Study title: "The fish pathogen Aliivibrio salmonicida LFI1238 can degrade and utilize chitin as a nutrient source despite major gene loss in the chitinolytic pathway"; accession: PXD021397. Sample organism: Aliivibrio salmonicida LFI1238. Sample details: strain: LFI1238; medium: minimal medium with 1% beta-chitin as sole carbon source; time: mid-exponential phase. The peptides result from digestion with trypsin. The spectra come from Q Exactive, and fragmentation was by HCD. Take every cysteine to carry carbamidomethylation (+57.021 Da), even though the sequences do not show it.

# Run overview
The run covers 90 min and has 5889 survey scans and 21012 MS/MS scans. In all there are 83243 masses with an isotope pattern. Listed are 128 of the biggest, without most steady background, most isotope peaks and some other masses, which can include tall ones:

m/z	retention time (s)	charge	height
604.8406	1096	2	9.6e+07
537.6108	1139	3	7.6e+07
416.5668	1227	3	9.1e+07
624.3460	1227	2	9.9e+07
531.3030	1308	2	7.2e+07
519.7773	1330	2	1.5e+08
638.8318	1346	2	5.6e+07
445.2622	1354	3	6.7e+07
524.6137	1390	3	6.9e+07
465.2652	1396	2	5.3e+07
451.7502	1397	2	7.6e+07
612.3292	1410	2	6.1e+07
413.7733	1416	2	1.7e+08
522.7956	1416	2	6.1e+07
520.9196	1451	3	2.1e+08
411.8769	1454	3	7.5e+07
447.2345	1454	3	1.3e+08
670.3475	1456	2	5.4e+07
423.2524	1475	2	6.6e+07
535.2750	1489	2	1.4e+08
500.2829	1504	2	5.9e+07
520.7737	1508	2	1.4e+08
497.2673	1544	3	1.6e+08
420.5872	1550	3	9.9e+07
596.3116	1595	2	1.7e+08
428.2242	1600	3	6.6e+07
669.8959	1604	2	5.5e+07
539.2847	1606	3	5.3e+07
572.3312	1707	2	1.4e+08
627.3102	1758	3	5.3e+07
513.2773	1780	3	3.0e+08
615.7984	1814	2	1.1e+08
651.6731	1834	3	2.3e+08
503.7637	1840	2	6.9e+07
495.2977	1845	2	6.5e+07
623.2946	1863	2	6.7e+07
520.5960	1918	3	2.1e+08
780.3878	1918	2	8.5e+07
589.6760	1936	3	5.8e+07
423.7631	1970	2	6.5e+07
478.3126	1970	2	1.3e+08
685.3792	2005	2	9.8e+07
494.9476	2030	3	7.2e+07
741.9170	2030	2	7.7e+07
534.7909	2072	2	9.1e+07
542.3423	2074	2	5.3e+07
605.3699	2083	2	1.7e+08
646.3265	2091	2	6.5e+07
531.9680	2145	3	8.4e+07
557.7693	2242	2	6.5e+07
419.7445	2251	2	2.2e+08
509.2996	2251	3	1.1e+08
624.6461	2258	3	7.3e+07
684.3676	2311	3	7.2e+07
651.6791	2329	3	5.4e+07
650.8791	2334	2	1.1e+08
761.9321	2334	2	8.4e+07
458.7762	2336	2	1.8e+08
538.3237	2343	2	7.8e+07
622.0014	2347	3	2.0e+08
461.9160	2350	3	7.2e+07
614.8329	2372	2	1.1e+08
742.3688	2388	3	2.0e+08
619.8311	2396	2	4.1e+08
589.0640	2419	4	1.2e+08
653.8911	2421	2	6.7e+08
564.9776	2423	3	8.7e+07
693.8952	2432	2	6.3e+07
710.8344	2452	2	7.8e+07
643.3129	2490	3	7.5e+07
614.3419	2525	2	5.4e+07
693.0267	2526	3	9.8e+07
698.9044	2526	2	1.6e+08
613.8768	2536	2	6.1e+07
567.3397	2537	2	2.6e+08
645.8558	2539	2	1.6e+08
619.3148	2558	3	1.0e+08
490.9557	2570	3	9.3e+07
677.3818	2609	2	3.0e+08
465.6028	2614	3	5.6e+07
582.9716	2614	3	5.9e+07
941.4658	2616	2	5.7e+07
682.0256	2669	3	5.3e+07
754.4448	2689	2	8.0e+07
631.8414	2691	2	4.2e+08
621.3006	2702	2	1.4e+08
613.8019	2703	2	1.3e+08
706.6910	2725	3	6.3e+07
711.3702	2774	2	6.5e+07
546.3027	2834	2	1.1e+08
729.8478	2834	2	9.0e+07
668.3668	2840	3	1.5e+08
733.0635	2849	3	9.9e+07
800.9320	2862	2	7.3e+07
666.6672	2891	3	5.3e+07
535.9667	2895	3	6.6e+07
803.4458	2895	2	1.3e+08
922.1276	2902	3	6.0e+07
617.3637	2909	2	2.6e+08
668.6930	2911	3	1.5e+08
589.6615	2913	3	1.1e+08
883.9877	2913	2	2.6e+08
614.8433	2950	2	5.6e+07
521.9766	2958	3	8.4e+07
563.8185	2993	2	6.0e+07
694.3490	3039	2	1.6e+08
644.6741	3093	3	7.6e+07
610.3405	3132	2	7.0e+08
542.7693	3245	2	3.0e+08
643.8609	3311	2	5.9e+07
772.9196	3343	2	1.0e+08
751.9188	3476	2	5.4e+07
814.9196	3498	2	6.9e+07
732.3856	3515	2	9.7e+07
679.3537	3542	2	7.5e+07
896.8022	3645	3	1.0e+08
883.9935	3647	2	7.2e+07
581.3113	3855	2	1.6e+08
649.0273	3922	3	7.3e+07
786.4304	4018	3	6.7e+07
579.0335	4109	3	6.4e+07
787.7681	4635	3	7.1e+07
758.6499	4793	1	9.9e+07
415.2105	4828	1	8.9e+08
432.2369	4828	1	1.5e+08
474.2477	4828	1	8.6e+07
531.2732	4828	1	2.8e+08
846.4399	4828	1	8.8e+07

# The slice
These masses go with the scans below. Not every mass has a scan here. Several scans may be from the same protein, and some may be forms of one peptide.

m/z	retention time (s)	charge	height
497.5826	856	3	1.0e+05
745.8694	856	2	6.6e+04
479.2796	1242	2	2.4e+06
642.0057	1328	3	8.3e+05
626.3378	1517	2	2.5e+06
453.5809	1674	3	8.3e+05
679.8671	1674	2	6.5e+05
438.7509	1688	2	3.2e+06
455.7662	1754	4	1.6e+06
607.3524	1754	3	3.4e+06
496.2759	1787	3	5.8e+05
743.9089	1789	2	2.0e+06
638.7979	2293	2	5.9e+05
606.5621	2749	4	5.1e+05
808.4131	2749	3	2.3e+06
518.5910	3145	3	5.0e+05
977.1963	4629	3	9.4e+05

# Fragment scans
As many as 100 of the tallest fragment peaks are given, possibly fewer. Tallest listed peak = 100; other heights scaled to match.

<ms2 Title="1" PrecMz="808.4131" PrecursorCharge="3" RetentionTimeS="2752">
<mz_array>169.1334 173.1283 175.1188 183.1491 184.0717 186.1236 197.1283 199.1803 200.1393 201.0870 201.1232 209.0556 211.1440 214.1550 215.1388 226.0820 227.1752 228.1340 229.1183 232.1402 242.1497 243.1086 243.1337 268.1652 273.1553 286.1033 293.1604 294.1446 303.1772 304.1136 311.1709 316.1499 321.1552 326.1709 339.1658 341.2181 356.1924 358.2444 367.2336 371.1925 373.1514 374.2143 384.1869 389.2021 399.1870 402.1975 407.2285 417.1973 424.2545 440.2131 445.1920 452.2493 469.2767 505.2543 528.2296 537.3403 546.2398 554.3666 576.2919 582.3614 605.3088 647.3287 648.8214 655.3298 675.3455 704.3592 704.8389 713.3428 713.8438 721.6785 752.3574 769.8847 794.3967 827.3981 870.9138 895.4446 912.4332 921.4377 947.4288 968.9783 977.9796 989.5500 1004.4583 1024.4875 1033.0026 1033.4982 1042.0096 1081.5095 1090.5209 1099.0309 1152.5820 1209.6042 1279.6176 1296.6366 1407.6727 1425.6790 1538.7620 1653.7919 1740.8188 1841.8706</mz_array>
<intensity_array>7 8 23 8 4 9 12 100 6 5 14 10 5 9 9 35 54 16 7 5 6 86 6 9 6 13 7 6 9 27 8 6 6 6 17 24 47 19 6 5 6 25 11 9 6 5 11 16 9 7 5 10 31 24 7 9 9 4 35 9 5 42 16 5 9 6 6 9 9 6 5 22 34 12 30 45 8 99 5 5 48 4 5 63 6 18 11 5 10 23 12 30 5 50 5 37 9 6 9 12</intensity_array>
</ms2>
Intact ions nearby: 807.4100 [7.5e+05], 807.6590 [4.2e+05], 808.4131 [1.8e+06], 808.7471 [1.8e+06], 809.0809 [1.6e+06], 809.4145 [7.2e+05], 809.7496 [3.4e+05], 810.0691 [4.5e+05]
Matches: {"LLNQITSDIESGKETFAAMAQR": "99%"}
Source protein: Chaperone SurA (surA, B6EL50)
Interpreted peaks:
175.1188  y1+
186.1236  GK internal
197.1283  IT-H2O internal
199.1803  a2+
200.1393  LN-CO internal
201.1232  DI-CO internal
214.1550  QI-CO internal
215.1388  IT internal
227.1752  b2+
228.1340  LN internal
229.1183  DI internal
242.1497  QI internal
243.1086  NQ internal
243.1337  IE internal
273.1553  SGK internal
286.1033  TSD-H2O internal
303.1772  y2+
304.1136  TSD internal
316.1499  SDI internal
341.2181  b3+
356.1924  LNQ internal
374.2143  y3+
402.1975  ESGK internal
417.1973  ITSD internal
445.1920  SDIE internal
452.2493  b4-NH3+
469.2767  b4+
505.2543  y4+
554.3666  a5+
576.2919  y5+
582.3614  b5+
605.3088  y11++
647.3287  y6+
648.8214  y12++
713.3428  y13++
713.8438  y13++ isotope
769.8847  y14++
794.3967  y7+
827.3981  y15++
870.9138  y16++
895.4446  y8+
912.4332  y17-H2O++
921.4377  y17++
968.9783  y18-H2O++
977.9796  y18++
1024.4875  y9+
1033.0026  y19-H2O++
1033.4982  y19-NH3++
1042.0096  y19++
1090.5209  y20-NH3++
1099.0309  y20++
1152.5820  y10+
1209.6042  y11+
1279.6176  y12-NH3+
1296.6366  y12+
1407.6727  y13-H2O+
1425.6790  y13+
1538.7620  y14+
1653.7919  y15+
1740.8188  y16+
1841.8706  y17+

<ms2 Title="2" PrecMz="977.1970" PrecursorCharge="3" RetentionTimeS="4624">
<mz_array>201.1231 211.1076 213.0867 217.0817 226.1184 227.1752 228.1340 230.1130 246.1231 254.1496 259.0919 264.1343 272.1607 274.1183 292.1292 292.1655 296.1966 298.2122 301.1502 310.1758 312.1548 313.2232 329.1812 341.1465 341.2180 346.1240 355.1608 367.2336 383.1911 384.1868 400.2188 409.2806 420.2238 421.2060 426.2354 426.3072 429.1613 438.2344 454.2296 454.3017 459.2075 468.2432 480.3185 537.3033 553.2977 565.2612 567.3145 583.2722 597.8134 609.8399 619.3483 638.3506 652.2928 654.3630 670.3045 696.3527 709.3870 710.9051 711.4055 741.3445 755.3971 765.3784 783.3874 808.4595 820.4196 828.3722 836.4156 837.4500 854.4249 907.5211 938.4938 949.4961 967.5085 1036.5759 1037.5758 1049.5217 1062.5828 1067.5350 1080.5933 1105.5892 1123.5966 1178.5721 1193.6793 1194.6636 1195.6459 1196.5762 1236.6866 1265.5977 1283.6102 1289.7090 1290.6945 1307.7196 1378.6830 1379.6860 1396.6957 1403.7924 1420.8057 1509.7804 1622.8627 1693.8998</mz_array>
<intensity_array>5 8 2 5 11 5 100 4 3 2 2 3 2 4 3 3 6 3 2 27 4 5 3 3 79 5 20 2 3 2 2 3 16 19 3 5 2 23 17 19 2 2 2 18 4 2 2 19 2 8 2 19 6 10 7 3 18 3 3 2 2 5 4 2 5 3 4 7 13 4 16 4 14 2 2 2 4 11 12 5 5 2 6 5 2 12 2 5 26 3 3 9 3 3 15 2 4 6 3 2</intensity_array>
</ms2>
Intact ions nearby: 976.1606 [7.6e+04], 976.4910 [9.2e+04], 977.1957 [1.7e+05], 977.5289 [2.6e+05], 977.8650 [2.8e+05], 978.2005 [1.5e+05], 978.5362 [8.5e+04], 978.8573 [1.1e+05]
Matches: {"INILPQEVESLALLLSEETQATVQYK": "99%"}
Source protein: Chaperone SurA (surA, B6EL50)
Interpreted peaks:
201.1231  SL internal
211.1076  b2-NH3+
217.0817  ES internal
226.1184  PQ internal
227.1752  IL internal
228.1340  b2+
230.1130  TQ internal
254.1496  SLA-H2O internal
259.0919  EE internal
264.1343  QY-CO internal
272.1607  SLA internal
292.1292  QY internal
292.1655  y2-H2O+
298.2122  LAL internal
301.1502  TQA internal
310.1758  y2+
313.2232  a3+
329.1812  TVQ internal
341.2180  b3+
346.1240  SEE internal
355.1608  PQE internal
400.2188  QATV internal
420.2238  y3-H2O+
421.2060  y3-NH3+
426.3072  a4+
438.2344  y3+
454.2296  PQEV internal
454.3017  b4+
459.2075  LSEE internal
468.2432  LPQE internal
537.3033  y4+
583.2722  PQEVE internal
638.3506  y5+
670.3045  PQEVES internal
709.3870  y6+
755.3971  y13++
808.4595  b7+
820.4196  y7-NH3+
837.4500  y7+
907.5211  b8+
938.4938  y8+
1036.5759  b9+
1037.5758  b9+ isotope
1049.5217  y9-H2O+
1067.5350  y9+
1105.5892  b10-H2O+
1123.5966  b10+
1178.5721  y10-H2O+
1196.5762  y10+
1236.6866  b11+
1265.5977  y11-H2O+
1283.6102  y11+
1289.7090  b12-H2O+
1290.6945  b12-NH3+
1307.7196  b12+
1378.6830  y12-H2O+
1379.6860  y12-H2O+ isotope
1396.6957  y12+
1420.8057  b13+
1509.7804  y13+
1622.8627  y14+
1693.8998  y15+

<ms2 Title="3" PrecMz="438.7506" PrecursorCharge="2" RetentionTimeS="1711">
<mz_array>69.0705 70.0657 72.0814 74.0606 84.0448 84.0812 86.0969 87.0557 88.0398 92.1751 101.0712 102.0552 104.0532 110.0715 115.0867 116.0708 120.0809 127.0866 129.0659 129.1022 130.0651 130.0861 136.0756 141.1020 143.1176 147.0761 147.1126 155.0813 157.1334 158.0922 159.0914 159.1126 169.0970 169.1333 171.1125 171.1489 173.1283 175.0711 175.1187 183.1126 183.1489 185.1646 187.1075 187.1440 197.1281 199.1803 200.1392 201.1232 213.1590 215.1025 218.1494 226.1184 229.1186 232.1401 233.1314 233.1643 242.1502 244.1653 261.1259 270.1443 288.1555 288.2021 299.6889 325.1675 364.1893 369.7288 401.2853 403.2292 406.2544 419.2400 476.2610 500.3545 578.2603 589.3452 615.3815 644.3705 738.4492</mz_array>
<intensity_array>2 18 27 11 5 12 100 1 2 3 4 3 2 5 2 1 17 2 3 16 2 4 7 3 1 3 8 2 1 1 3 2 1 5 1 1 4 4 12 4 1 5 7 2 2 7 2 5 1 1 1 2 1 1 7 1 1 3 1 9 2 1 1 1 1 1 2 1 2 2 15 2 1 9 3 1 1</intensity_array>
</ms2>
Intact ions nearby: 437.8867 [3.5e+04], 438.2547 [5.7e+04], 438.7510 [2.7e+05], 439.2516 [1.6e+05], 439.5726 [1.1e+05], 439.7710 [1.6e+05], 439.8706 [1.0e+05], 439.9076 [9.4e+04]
Matches: {"SSIIGPFR": "99%"}
Source protein: Chaperone SurA (surA, B6EL50)
Interpreted peaks:
70.0657  imm P
86.0969  imm L/I
120.0809  imm F
127.0866  GP-CO internal
143.1176  IG-CO internal
147.0761  a2+
155.0813  GP internal
158.0922  y1-NH3+
171.1125  IG internal
173.1283  SI-CO internal
175.0711  b2+
175.1187  y1+
183.1126  SI-H2O internal
201.1232  SI internal
270.1443  b3-H2O+
288.1555  b3+
419.2400  y3+
476.2610  y4+
589.3452  y5+

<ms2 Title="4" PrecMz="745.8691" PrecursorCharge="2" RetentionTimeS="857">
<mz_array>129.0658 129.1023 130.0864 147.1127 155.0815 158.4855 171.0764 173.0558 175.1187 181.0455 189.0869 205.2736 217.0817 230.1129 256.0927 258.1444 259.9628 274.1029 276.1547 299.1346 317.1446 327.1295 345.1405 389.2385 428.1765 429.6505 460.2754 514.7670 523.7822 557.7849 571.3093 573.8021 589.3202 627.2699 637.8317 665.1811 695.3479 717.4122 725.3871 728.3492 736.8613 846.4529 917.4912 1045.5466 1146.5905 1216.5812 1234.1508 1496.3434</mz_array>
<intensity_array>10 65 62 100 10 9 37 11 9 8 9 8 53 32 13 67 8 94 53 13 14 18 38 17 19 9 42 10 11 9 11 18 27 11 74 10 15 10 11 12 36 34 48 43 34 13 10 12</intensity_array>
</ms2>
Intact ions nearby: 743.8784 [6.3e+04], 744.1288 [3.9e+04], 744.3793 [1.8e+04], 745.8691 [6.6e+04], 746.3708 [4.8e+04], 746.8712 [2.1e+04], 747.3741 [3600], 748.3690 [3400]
Matches: {"TDGATQAEKEALEK": "99%"}
Source protein: Chaperone SurA (surA, B6EL50)
Interpreted peaks:
129.0658  GA internal
129.1023  y1-H2O+
130.0864  y1-NH3+
147.1127  y1+
173.0558  DG internal
189.0869  a2+
217.0817  b2+
230.1129  TQ internal
256.0927  b3-H2O+
258.1444  y2-H2O+
274.1029  b3+
276.1547  y2+
317.1446  a4+
327.1295  b4-H2O+
345.1405  b4+
389.2385  y3+
428.1765  b5-H2O+
460.2754  y4+
514.7670  y9-NH3++
571.3093  y5-H2O+
573.8021  y10++
589.3202  y5+
627.2699  b7-H2O+
637.8317  y12++
695.3479  y13++
717.4122  y6+
736.8613  precursor-H2O++
846.4529  y7+
917.4912  y8+
1045.5466  y9+
1146.5905  y10+

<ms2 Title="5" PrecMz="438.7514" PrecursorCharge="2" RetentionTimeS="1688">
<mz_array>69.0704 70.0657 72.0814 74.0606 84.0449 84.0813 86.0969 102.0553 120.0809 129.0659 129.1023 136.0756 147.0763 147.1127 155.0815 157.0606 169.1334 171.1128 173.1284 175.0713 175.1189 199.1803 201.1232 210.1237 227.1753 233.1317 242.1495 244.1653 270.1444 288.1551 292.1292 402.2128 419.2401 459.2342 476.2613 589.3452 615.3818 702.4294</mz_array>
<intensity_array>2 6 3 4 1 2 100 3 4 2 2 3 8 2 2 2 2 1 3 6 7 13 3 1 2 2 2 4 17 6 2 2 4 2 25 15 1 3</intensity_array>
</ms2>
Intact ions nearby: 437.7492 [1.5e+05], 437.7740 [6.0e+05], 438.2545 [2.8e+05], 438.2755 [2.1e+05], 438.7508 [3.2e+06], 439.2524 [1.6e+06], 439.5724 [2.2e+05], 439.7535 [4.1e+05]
Same precursor as scan 3 and at about the same time. The peaks in common include that scan's b2+, b3+, y1+, y3+, y4+ and y5+.
Matches: {"SSIIGPFR": "99%"}
Source protein: Chaperone SurA (surA, B6EL50)
Interpreted peaks:
70.0657  imm P
86.0969  imm L/I
120.0809  imm F
147.0763  a2+
155.0815  GP internal
157.0606  b2-H2O+
171.1128  IG internal
173.1284  SI-CO internal
175.0713  b2+
175.1189  y1+
199.1803  II-CO internal
201.1232  SI internal
227.1753  II internal
270.1444  b3-H2O+
288.1551  b3+
402.2128  y3-NH3+
419.2401  y3+
459.2342  y4-NH3+
476.2613  y4+
589.3452  y5+
702.4294  y6+

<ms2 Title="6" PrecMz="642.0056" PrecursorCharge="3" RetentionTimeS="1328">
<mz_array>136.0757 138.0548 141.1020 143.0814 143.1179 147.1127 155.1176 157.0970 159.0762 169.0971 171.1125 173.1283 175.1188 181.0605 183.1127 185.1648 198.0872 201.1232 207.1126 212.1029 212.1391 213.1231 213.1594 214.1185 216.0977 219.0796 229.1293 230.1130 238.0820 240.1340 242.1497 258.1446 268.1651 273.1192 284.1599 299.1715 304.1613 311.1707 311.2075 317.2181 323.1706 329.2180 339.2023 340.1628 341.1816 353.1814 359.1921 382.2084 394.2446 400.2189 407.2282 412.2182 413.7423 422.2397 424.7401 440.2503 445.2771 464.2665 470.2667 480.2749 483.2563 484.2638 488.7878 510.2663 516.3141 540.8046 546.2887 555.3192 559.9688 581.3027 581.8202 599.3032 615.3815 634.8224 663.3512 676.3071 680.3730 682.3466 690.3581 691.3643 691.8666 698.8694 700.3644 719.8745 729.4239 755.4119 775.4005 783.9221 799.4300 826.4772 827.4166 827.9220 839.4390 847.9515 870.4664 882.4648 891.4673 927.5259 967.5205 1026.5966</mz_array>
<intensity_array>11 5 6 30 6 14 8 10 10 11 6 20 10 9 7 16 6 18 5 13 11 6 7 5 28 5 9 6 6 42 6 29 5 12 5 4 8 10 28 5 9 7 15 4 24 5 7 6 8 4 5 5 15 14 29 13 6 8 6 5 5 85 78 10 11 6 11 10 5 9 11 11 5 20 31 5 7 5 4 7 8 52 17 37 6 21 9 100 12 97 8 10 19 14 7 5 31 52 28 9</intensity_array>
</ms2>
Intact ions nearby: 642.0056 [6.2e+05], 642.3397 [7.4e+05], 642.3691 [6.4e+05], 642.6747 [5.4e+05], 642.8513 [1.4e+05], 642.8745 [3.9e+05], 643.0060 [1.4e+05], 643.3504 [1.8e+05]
Matches: {"AASQGLAYADFREQIRK": "99%"}
Source protein: Chaperone SurA (surA, B6EL50)
Interpreted peaks:
136.0757  imm Y
143.0814  b2+
147.1127  y1+
212.1029  b3-H2O+
230.1130  b3+
242.1497  GLA internal
273.1192  SQG internal
299.1715  QGL internal
340.1628  b4-H2O+
480.2749  y7-NH3++
488.7878  y7++
510.2663  b6-H2O+
581.3027  b7-H2O+
581.8202  y9++
663.3512  y10++
690.3581  y11-NH3++
698.8694  y11++
755.4119  y12++
783.9221  y13++
839.4390  y14-NH3++
847.9515  y14++
882.4648  y15-H2O++
891.4673  y15++
Another precursor seems to contribute: VGTVTPNVAQAVK (2+, m/z 642.37): b2+ 157.0970, b3+ 258.1446, y3+ 317.2181, y4+ 445.2771, y5+ 516.3141, y6+ 615.3815, y7+ 729.4239, y8+ 826.4772, y9+ 927.5259, b10+ 967.5205, y10+ 1026.5966

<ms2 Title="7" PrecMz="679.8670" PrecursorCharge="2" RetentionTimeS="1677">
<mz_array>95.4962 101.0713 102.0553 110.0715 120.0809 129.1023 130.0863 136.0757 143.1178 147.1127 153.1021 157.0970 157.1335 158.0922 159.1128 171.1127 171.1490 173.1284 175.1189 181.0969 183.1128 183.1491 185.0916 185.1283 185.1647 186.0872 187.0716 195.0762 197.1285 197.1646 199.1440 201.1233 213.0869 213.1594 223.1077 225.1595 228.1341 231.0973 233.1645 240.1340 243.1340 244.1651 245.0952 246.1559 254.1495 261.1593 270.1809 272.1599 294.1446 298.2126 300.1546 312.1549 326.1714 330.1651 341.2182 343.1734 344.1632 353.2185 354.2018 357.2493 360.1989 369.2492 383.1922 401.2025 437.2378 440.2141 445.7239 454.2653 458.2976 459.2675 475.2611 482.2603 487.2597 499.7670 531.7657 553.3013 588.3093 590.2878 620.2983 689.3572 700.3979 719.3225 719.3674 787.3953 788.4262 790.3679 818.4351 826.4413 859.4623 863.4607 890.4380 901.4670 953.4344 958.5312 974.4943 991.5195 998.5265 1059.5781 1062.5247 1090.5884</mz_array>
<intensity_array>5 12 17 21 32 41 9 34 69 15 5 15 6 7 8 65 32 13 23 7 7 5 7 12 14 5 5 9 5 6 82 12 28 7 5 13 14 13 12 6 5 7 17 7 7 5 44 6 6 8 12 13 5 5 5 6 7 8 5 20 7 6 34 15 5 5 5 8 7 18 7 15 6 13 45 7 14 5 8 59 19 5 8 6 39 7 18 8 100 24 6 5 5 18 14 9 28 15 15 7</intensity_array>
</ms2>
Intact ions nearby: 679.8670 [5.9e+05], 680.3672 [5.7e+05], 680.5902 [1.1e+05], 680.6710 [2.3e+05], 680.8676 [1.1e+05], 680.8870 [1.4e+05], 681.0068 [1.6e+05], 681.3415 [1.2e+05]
Matches: {"GLETVAVTEVNAR": "99%"}
Source protein: Chaperone SurA (surA, B6EL50)
Interpreted peaks:
102.0553  imm E
143.1178  a2+
153.1021  b2-H2O+
158.0922  y1-NH3+
171.1127  b2+
175.1189  y1+
246.1559  y2+
272.1599  a3+
300.1546  b3+
312.1549  ETV-H2O internal
330.1651  ETV internal
343.1734  y3-NH3+
360.1989  y3+
383.1922  b4-H2O+
401.2025  b4+
459.2675  y4+
482.2603  b5-H2O+
553.3013  b6-H2O+
588.3093  y5+
689.3572  y6+
788.4262  y7+
859.4623  y8+
958.5312  y9+
1059.5781  y10+
Another precursor seems to contribute: GVIVQYGGQTPLK (2+, m/z 680.39): y1+ 147.1127, b2+ 157.0970, b3+ 270.1809, y3+ 357.2493, b4+ 369.2492, y4+ 458.2976, y7+ 700.3979, y8+ 863.4607, y9+ 991.5195, y10+ 1090.5884

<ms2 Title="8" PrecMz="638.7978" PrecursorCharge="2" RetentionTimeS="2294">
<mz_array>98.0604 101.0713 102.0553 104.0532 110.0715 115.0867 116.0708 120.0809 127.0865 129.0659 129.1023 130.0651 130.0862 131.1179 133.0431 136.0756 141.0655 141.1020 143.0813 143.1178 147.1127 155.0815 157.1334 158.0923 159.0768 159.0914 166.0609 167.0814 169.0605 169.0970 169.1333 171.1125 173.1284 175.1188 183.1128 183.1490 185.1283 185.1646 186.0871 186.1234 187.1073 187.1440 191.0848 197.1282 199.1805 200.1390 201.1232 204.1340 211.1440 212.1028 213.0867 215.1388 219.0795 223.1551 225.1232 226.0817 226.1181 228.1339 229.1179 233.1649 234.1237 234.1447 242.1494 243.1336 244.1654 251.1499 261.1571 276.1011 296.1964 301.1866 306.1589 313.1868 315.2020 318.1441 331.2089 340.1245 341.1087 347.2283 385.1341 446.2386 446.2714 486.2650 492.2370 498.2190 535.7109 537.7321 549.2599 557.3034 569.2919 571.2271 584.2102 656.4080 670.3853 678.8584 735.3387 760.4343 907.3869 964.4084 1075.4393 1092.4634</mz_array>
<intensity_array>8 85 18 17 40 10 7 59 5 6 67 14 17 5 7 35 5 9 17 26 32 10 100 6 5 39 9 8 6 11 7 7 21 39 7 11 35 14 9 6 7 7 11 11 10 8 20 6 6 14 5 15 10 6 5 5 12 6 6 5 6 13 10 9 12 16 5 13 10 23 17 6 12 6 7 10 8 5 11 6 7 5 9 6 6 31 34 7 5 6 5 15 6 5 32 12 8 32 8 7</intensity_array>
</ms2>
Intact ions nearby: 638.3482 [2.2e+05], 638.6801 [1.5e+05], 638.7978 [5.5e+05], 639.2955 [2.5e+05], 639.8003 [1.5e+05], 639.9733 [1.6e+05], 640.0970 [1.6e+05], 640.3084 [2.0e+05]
Matches: {"ALQGGDWGWMR": "99%"}
Source protein: Chaperone SurA (surA, B6EL50)
Interpreted peaks:
101.0713  imm Q
104.0532  imm M
157.1334  a2+
158.0923  y1-NH3+
159.0914  imm W
175.1188  y1+
185.1283  b2+
306.1589  y2+
313.1868  b3+
492.2370  y3+
537.7321  y9-H2O++
549.2599  y4+
735.3387  y5+
907.3869  y7+
964.4084  y8+
1075.4393  y9-NH3+
1092.4634  y9+

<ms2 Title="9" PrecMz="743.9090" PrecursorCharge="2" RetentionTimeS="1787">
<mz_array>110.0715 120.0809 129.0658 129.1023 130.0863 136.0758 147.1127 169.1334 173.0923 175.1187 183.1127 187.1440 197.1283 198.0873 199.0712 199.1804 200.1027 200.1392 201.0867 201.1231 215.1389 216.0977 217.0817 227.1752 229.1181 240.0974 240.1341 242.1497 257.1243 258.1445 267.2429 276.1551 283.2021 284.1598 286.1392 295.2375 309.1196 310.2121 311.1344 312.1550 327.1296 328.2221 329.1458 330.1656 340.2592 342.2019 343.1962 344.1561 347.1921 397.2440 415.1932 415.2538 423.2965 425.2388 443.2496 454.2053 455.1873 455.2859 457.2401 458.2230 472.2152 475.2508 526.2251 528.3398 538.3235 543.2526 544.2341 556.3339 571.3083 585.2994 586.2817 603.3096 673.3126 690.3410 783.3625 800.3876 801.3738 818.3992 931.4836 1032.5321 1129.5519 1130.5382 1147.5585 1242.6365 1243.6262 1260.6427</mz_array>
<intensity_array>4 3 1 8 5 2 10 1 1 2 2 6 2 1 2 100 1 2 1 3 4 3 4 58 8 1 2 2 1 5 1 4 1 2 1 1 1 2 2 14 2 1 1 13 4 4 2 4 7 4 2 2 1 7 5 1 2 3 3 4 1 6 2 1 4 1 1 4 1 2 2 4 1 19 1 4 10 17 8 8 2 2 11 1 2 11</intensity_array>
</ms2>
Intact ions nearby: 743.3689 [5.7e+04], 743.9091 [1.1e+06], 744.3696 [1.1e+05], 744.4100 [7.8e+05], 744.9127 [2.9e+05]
Matches: {"LILDTIQSQQAEK": "99%"}
Source protein: Chaperone SurA (surA, B6EL50)
Interpreted peaks:
129.1023  y1-H2O+
130.0863  y1-NH3+
147.1127  y1+
173.0923  AE-CO internal
187.1440  TI-CO internal
197.1283  TI-H2O internal
198.0873  QS-H2O internal
199.0712  DT-H2O internal
199.1804  a2+
200.1027  QA internal
201.0867  AE internal
201.1231  LD-CO internal
215.1389  TI internal
216.0977  QS internal
217.0817  DT internal
227.1752  b2+
229.1181  LD internal
242.1497  IQ internal
257.1243  QQ internal
258.1445  y2-H2O+
276.1551  y2+
311.1344  QAE-H2O internal
329.1458  QAE internal
330.1656  y3-NH3+
340.2592  b3+
342.2019  ILD internal
343.1962  TIQ internal
344.1561  QSQ internal
347.1921  y3+
415.1932  SQQA internal
443.2496  ILDT internal
455.2859  b4+
457.2401  y4-H2O+
458.2230  y4-NH3+
472.2152  QSQQ internal
475.2508  y4+
528.3398  a5+
538.3235  b5-H2O+
556.3339  b5+
585.2994  y5-H2O+
586.2817  y5-NH3+
603.3096  y5+
673.3126  y6-NH3+
690.3410  y6+
800.3876  y7-H2O+
801.3738  y7-NH3+
818.3992  y7+
931.4836  y8+
1032.5321  y9+
1129.5519  y10-H2O+
1130.5382  y10-NH3+
1147.5585  y10+
1242.6365  y11-H2O+
1243.6262  y11-NH3+
1260.6427  y11+

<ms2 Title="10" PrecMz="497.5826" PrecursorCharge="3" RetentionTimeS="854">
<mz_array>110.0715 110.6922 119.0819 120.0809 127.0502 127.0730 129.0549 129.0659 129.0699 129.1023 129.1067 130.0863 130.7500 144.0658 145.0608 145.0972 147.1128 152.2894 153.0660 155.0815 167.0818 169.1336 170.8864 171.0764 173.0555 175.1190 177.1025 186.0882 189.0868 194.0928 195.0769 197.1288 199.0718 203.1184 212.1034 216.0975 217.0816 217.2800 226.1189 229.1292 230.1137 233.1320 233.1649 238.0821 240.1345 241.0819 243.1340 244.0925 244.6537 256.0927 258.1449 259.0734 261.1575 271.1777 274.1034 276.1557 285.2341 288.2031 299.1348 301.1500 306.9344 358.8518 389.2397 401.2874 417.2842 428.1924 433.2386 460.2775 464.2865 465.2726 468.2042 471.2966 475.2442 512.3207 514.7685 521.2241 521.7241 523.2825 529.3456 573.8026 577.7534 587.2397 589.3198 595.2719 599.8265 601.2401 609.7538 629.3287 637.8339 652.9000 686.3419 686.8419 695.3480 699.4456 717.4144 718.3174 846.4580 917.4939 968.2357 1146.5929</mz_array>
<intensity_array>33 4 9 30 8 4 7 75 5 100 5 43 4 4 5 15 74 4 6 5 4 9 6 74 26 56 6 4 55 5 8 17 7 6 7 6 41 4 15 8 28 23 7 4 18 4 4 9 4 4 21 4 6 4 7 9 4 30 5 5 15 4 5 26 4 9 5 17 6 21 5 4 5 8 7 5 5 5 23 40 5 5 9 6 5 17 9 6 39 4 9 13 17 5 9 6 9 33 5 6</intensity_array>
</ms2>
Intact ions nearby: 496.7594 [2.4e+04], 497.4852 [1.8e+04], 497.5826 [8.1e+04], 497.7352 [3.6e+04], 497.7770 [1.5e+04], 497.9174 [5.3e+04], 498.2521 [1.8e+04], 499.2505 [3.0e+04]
Same neutral mass as scan 4, in a different charge state and at about the same time. Recurring here: scan 4's y5+, y6+, y7+, y8+, y10+, y10++, y12++ and y13++.
Matches: {"TDGATQAEKEALEK": "99%"}
Source protein: Chaperone SurA (surA, B6EL50)
Interpreted peaks:
129.1023  y1-H2O+
130.0863  y1-NH3+
147.1128  y1+
189.0868  a2+
199.0718  b2-H2O+
212.1034  GAT-H2O internal
217.0816  b2+
230.1137  GAT internal
244.0925  DGA internal
256.0927  b3-H2O+
258.1449  y2-H2O+
274.1034  b3+
276.1557  y2+
301.1500  ATQ internal
389.2397  y3+
460.2775  y4+
514.7685  y9-NH3++
523.2825  y9++
573.8026  y10++
589.3198  y5+
637.8339  y12++
686.3419  y13-H2O++
686.8419  y13-H2O++ isotope
695.3480  y13++
717.4144  y6+
846.4580  y7+
917.4939  y8+
1146.5929  y10+

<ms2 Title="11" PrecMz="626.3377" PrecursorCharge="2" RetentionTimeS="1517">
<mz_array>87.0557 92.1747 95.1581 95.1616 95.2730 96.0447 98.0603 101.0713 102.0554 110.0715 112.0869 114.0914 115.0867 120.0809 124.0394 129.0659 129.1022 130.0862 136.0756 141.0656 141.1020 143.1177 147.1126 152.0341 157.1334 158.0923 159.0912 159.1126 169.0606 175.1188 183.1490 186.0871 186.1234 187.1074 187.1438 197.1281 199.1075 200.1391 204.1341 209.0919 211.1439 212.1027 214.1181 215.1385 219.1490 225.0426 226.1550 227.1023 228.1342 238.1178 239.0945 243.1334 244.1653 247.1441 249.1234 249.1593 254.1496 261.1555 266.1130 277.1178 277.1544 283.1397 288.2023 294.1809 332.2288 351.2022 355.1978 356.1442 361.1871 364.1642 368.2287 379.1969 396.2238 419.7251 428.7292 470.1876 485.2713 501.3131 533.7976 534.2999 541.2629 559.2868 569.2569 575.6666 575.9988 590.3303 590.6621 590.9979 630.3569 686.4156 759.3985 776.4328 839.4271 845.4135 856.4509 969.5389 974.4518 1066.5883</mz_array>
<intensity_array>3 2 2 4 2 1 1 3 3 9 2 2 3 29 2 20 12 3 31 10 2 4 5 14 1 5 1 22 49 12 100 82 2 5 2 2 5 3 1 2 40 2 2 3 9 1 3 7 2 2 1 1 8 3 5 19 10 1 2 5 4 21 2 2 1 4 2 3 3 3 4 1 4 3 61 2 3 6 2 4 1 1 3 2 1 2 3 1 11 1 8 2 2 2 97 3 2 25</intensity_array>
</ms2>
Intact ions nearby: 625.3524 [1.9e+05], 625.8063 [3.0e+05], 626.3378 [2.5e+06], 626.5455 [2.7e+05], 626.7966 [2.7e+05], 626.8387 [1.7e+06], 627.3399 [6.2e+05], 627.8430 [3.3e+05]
Matches: {"GQPLPEENVLR": "99%"}
Source protein: Chaperone SurA (surA, B6EL50)
Interpreted peaks:
87.0557  imm N
101.0713  imm Q
102.0554  imm E
112.0869  imm R-NH3
158.0923  a2+
169.0606  b2-NH3+
175.1188  y1+
183.1490  PL-CO internal
186.0871  b2+
186.1234  NV-CO internal
199.1075  PE-CO internal
209.0919  PE-H2O internal
211.1439  PL internal
214.1181  NV internal
227.1023  PE internal
266.1130  b3-NH3+
283.1397  b3+
288.2023  y2+
356.1442  PEE internal
368.2287  a4+
379.1969  b4-NH3+
396.2238  b4+
419.7251  y7-H2O++
428.7292  y7++
470.1876  PEEN internal
485.2713  y8++
501.3131  y4+
533.7976  y9++
569.2569  PEENV internal
630.3569  y5+
759.3985  y6+
839.4271  y7-NH3+
856.4509  y7+
969.5389  y8+
1066.5883  y9+

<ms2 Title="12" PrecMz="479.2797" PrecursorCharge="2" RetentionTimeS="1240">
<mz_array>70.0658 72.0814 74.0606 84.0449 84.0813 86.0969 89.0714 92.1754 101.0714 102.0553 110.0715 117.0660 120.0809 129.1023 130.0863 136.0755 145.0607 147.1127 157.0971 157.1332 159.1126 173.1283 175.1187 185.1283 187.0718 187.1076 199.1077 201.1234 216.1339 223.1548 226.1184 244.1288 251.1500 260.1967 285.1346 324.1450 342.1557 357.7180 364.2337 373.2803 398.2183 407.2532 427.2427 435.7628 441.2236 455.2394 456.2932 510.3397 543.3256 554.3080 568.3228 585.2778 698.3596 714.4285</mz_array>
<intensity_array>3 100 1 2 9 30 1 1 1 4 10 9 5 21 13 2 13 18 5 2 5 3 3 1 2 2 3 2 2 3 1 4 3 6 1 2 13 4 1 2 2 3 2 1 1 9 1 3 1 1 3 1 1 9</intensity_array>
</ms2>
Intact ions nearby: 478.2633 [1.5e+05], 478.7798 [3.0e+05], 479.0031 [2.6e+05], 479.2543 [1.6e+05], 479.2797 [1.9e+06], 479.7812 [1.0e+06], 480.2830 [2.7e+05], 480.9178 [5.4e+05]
Matches: {"SGVGFHIIK": "99%"}
Source protein: Chaperone SurA (surA, B6EL50)
Interpreted peaks:
72.0814  imm V
84.0813  imm K-NH3
86.0969  imm L/I
110.0715  imm H
117.0660  a2+
120.0809  imm F
129.1023  y1-H2O+
130.0863  y1-NH3+
145.0607  b2+
147.1127  y1+
157.0971  GV internal
216.1339  a3+
223.1548  HI-CO internal
226.1184  b3-H2O+
244.1288  b3+
251.1500  HI internal
260.1967  y2+
285.1346  FH internal
342.1557  GFH internal
357.7180  y6++
364.2337  HII internal
373.2803  y3+
398.2183  FHI internal
407.2532  y7++
435.7628  y8++
441.2236  VGFH internal
455.2394  GFHI internal
510.3397  y4+
585.2778  b6+
698.3596  b7+
714.4285  y6+

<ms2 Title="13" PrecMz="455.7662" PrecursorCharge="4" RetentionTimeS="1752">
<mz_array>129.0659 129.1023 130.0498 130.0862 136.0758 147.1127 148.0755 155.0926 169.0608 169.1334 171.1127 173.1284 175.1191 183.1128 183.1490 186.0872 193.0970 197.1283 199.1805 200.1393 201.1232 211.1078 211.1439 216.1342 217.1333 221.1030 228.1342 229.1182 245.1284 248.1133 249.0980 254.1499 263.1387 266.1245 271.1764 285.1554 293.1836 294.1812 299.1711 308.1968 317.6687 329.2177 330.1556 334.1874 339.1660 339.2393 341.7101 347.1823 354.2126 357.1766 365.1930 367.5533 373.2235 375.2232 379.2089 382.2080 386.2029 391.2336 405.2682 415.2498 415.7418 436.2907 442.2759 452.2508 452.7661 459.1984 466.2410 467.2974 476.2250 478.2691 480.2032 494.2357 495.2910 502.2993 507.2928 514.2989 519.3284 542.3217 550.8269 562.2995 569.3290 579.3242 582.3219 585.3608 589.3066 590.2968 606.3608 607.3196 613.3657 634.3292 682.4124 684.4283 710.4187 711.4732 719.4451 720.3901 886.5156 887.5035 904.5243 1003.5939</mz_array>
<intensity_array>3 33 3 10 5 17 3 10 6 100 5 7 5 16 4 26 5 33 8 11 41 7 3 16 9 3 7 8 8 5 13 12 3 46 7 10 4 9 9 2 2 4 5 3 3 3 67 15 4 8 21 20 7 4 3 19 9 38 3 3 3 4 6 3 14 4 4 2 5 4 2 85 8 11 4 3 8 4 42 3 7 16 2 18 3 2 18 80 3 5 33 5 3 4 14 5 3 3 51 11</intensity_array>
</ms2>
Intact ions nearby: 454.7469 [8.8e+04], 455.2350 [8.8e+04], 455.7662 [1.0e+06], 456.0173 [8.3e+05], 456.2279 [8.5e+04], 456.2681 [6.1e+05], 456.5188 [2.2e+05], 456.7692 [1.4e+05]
Matches: {"HQVEILPVGQISKPFK": "99%"}
Source protein: Chaperone SurA (surA, B6EL50)
Interpreted peaks:
129.1023  y1-H2O+
130.0862  y1-NH3+
147.1127  y1+
169.1334  PV-CO internal
173.1284  IS-CO internal
183.1128  IS-H2O internal
183.1490  LP-CO internal
186.0872  GQ internal
197.1283  PV internal
200.1393  QV-CO internal
201.1232  IS internal
211.1078  VE-H2O internal
211.1439  LP internal
216.1342  SK internal
217.1333  PF-CO internal
228.1342  QV internal
229.1182  VE internal
245.1284  PF internal
248.1133  b2-H2O+
249.0980  b2-NH3+
254.1499  PVG internal
266.1245  b2+
285.1554  VGQ internal
294.1812  y2+
299.1711  GQI internal
329.2177  ISK internal
339.1660  QVE-H2O internal
347.1823  b3-H2O+
357.1766  QVE internal
365.1930  b3+
367.5533  y10+++
373.2235  y3-H2O+
382.2080  PVGQ internal
386.2029  GQIS internal
391.2336  y3+
415.2498  y7-H2O++
415.7418  y7-NH3++
452.7661  y8++
466.2410  a4+
476.2250  b4-H2O+
478.2691  b9-H2O++
494.2357  b4+
495.2910  PVGQI internal
502.2993  y9++
519.3284  y4+
550.8269  y10++
579.3242  a5+
582.3219  PVGQIS internal
589.3066  b5-H2O+
590.2968  b5-NH3+
606.3608  y5+
607.3196  b5+
719.4451  y6+
886.5156  y8-H2O+
887.5035  y8-NH3+
904.5243  y8+
1003.5939  y9+

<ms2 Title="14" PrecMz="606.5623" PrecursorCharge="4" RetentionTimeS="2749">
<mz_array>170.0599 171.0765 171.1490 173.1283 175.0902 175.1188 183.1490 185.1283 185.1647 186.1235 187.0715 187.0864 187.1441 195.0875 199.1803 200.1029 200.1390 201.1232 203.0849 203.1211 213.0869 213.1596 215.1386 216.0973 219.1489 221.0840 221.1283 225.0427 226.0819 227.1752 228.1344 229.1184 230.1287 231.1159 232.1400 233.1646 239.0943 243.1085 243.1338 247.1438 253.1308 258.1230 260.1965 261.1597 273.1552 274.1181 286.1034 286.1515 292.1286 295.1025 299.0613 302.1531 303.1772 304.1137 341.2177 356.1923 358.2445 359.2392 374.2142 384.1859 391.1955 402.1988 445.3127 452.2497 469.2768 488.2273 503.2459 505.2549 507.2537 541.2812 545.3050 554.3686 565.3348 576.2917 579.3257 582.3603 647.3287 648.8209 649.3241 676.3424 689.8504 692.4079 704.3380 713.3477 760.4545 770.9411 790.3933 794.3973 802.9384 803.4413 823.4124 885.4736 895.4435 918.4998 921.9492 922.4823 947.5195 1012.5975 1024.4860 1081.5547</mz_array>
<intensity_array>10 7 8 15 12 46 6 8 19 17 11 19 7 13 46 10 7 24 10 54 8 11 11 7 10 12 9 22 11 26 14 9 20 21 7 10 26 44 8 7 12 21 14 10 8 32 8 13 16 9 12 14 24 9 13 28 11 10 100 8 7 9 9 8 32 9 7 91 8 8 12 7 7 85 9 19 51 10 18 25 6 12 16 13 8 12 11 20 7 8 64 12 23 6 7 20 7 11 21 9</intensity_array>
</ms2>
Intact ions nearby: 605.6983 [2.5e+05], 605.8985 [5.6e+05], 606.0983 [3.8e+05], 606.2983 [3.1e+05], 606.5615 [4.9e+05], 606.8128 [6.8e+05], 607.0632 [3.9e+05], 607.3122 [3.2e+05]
Same neutral mass as scan 1, at another charge and at about the same time. Recurring here: scan 1's y4+, y5+, y6+, y7+, y8+, y9+, y12++ and y13++.
Matches: {"LLNQITSDIESGKETFAAMAQR": "99%"}
Source protein: Chaperone SurA (surA, B6EL50)
Interpreted peaks:
175.0902  AM-CO internal
175.1188  y1+
186.1235  GK internal
187.1441  IT-CO internal
199.1803  a2+
200.1029  AQ internal
200.1390  LN-CO internal
201.1232  DI-CO internal
203.0849  AM internal
215.1386  IT internal
227.1752  b2+
228.1344  LN internal
229.1184  DI internal
243.1085  NQ internal
243.1338  IE internal
253.1308  y4++
273.1552  SGK internal
286.1034  TSD-H2O internal
286.1515  y2-NH3+
303.1772  y2+
304.1137  TSD internal
341.2177  b3+
356.1923  LNQ internal
374.2142  y3+
402.1988  ESGK internal
452.2497  b4-NH3+
469.2768  b4+
488.2273  y4-NH3+
505.2549  y4+
554.3686  a5+
565.3348  b5-NH3+
576.2917  y5+
582.3603  b5+
647.3287  y6+
648.8209  y12++
704.3380  y13-H2O++
713.3477  y13++
794.3973  y7+
885.4736  b8+
895.4435  y8+
1024.4860  y9+
Another precursor seems to contribute: GSFVFMADLAR (2+, m/z 607.31): b3+ 292.1286, y3+ 359.2392, b4+ 391.1955, y5+ 545.3050, y6+ 676.3424, y7+ 823.4124, y8+ 922.4823

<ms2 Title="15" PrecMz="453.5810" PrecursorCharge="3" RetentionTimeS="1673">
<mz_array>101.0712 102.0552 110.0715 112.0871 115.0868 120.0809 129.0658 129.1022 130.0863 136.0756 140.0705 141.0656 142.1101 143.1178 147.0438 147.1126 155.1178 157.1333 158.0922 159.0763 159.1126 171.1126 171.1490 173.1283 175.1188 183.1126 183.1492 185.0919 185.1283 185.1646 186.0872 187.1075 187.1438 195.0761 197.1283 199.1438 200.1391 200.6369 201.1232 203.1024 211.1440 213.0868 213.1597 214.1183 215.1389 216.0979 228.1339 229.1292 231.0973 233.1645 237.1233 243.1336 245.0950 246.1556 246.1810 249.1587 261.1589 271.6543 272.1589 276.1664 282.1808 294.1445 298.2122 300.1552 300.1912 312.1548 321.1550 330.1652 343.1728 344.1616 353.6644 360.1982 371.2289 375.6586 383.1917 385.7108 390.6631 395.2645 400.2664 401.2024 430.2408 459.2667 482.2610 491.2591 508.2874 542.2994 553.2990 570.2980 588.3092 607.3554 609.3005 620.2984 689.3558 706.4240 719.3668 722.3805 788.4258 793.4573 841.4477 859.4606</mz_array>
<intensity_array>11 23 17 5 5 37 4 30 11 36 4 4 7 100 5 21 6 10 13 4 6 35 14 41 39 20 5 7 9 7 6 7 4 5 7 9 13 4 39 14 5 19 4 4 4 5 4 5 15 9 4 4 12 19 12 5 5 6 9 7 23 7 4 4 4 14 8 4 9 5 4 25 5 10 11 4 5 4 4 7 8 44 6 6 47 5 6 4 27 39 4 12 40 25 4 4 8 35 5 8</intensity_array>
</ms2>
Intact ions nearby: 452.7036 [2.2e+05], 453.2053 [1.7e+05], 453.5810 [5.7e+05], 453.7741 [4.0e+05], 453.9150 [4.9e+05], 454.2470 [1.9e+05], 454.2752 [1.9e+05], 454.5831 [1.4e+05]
Same neutral mass as scan 7, in a different charge state and at about the same time. Shared peaks include scan 7's y1+, y2+, y3+, y4+, y5+, y6+, y7+ and y8+.
Matches: {"GLETVAVTEVNAR": "99%"}
Source protein: Chaperone SurA (surA, B6EL50)
Interpreted peaks:
102.0552  imm E
112.0871  imm R-NH3
143.1178  a2+
158.0922  y1-NH3+
171.1126  b2+
175.1188  y1+
229.1292  y2-NH3+
246.1556  y2+
272.1589  a3+
300.1552  b3+
312.1548  ETV-H2O internal
330.1652  ETV internal
343.1728  y3-NH3+
360.1982  y3+
371.2289  TVAV internal
383.1917  b4-H2O+
385.7108  y7-H2O++
401.2024  b4+
459.2667  y4+
482.2610  b5-H2O+
553.2990  b6-H2O+
570.2980  y5-H2O+
588.3092  y5+
689.3558  y6+
788.4258  y7+
841.4477  y8-H2O+
859.4606  y8+

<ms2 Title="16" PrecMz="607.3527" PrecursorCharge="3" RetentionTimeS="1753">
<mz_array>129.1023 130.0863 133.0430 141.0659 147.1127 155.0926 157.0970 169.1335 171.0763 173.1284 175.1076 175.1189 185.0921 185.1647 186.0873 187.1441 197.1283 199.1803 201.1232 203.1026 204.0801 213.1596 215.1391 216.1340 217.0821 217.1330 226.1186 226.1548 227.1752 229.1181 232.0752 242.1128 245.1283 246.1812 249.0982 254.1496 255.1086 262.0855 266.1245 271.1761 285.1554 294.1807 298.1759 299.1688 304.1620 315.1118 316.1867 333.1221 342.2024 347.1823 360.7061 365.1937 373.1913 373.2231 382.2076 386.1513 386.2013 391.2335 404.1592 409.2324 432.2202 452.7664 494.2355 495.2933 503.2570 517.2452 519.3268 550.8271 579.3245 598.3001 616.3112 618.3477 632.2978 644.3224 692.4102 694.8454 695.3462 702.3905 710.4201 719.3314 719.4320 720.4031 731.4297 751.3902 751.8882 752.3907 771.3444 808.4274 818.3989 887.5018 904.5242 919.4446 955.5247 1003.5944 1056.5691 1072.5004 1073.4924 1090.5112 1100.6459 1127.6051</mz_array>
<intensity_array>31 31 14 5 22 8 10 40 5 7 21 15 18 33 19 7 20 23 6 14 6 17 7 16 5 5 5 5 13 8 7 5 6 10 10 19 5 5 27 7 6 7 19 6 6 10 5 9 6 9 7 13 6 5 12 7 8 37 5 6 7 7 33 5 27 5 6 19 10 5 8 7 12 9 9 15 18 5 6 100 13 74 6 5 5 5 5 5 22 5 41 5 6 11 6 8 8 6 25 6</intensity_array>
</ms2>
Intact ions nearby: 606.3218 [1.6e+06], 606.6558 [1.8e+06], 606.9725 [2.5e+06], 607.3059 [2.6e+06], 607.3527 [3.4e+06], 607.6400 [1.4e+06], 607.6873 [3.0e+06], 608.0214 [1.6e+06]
The same neutral mass as scan 13, in a different charge state and at about the same time. Recurring here: that scan's y1+, y2+, y3+, y4+, y8+, y8++, y9+ and y10++.
Matches: {"HQVEILPVGQISKPFK": "99%"}
Source protein: Chaperone SurA (surA, B6EL50)
Interpreted peaks:
129.1023  y1-H2O+
130.0863  y1-NH3+
147.1127  y1+
249.0982  b2-NH3+
254.1496  PVG internal
266.1245  b2+
285.1554  VGQ internal
294.1807  y2+
299.1688  GQI internal
304.1620  b5++
342.2024  VEI internal
347.1823  b3-H2O+
360.7061  b6++
365.1937  b3+
373.2231  y3-H2O+
382.2076  PVGQ internal
386.2013  GQIS internal
391.2335  y3+
409.2324  b7++
452.7664  y8++
494.2355  b4+
495.2933  PVGQI internal
519.3268  y4+
550.8271  y10++
692.4102  a6+
702.3905  b6-H2O+
720.4031  b6+
887.5018  y8-NH3+
904.5242  y8+
1003.5944  y9+
1100.6459  y10+
Another precursor seems to contribute: VLCATALGNTVSEAQER (3+, m/z 606.97): y1+ 175.1189, b2+ 213.1596, b3+ 373.1913, y3+ 432.2202, y4+ 503.2570, b6+ 616.3112, y5+ 632.2978, y6+ 719.3314, y7+ 818.3989, y8+ 919.4446, y10+ 1090.5112

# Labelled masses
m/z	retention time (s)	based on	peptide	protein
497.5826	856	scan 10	TDGATQAEKEALEK	surA
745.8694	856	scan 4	TDGATQAEKEALEK	surA
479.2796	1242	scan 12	SGVGFHIIK	surA
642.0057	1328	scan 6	AASQGLAYADFREQIRK	surA
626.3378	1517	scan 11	GQPLPEENVLR	surA
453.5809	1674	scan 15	GLETVAVTEVNAR	surA
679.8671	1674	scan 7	GLETVAVTEVNAR	surA
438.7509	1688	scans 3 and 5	SSIIGPFR	surA
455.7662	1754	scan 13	HQVEILPVGQISKPFK	surA
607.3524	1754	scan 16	HQVEILPVGQISKPFK	surA
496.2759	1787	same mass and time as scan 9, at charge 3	LILDTIQSQQAEK	surA
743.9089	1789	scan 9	LILDTIQSQQAEK	surA
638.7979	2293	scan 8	ALQGGDWGWMR	surA
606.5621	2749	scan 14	LLNQITSDIESGKETFAAMAQR	surA
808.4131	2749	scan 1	LLNQITSDIESGKETFAAMAQR	surA
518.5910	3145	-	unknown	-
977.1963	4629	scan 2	INILPQEVESLALLLSEETQATVQYK	surA

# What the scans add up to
- Scans 1, 2, 3, 4, 5, 6, 7, 8, 9, 10, 11, 12, 13, 14, 15 and 16: 11 peptides of Chaperone SurA (surA, B6EL50). These scans cover residues 59-69, 76-88, 120-136, 152-177, 185-198, 226-236, 254-270, 276-288, 306-327 and 355-370 of its 436 residues.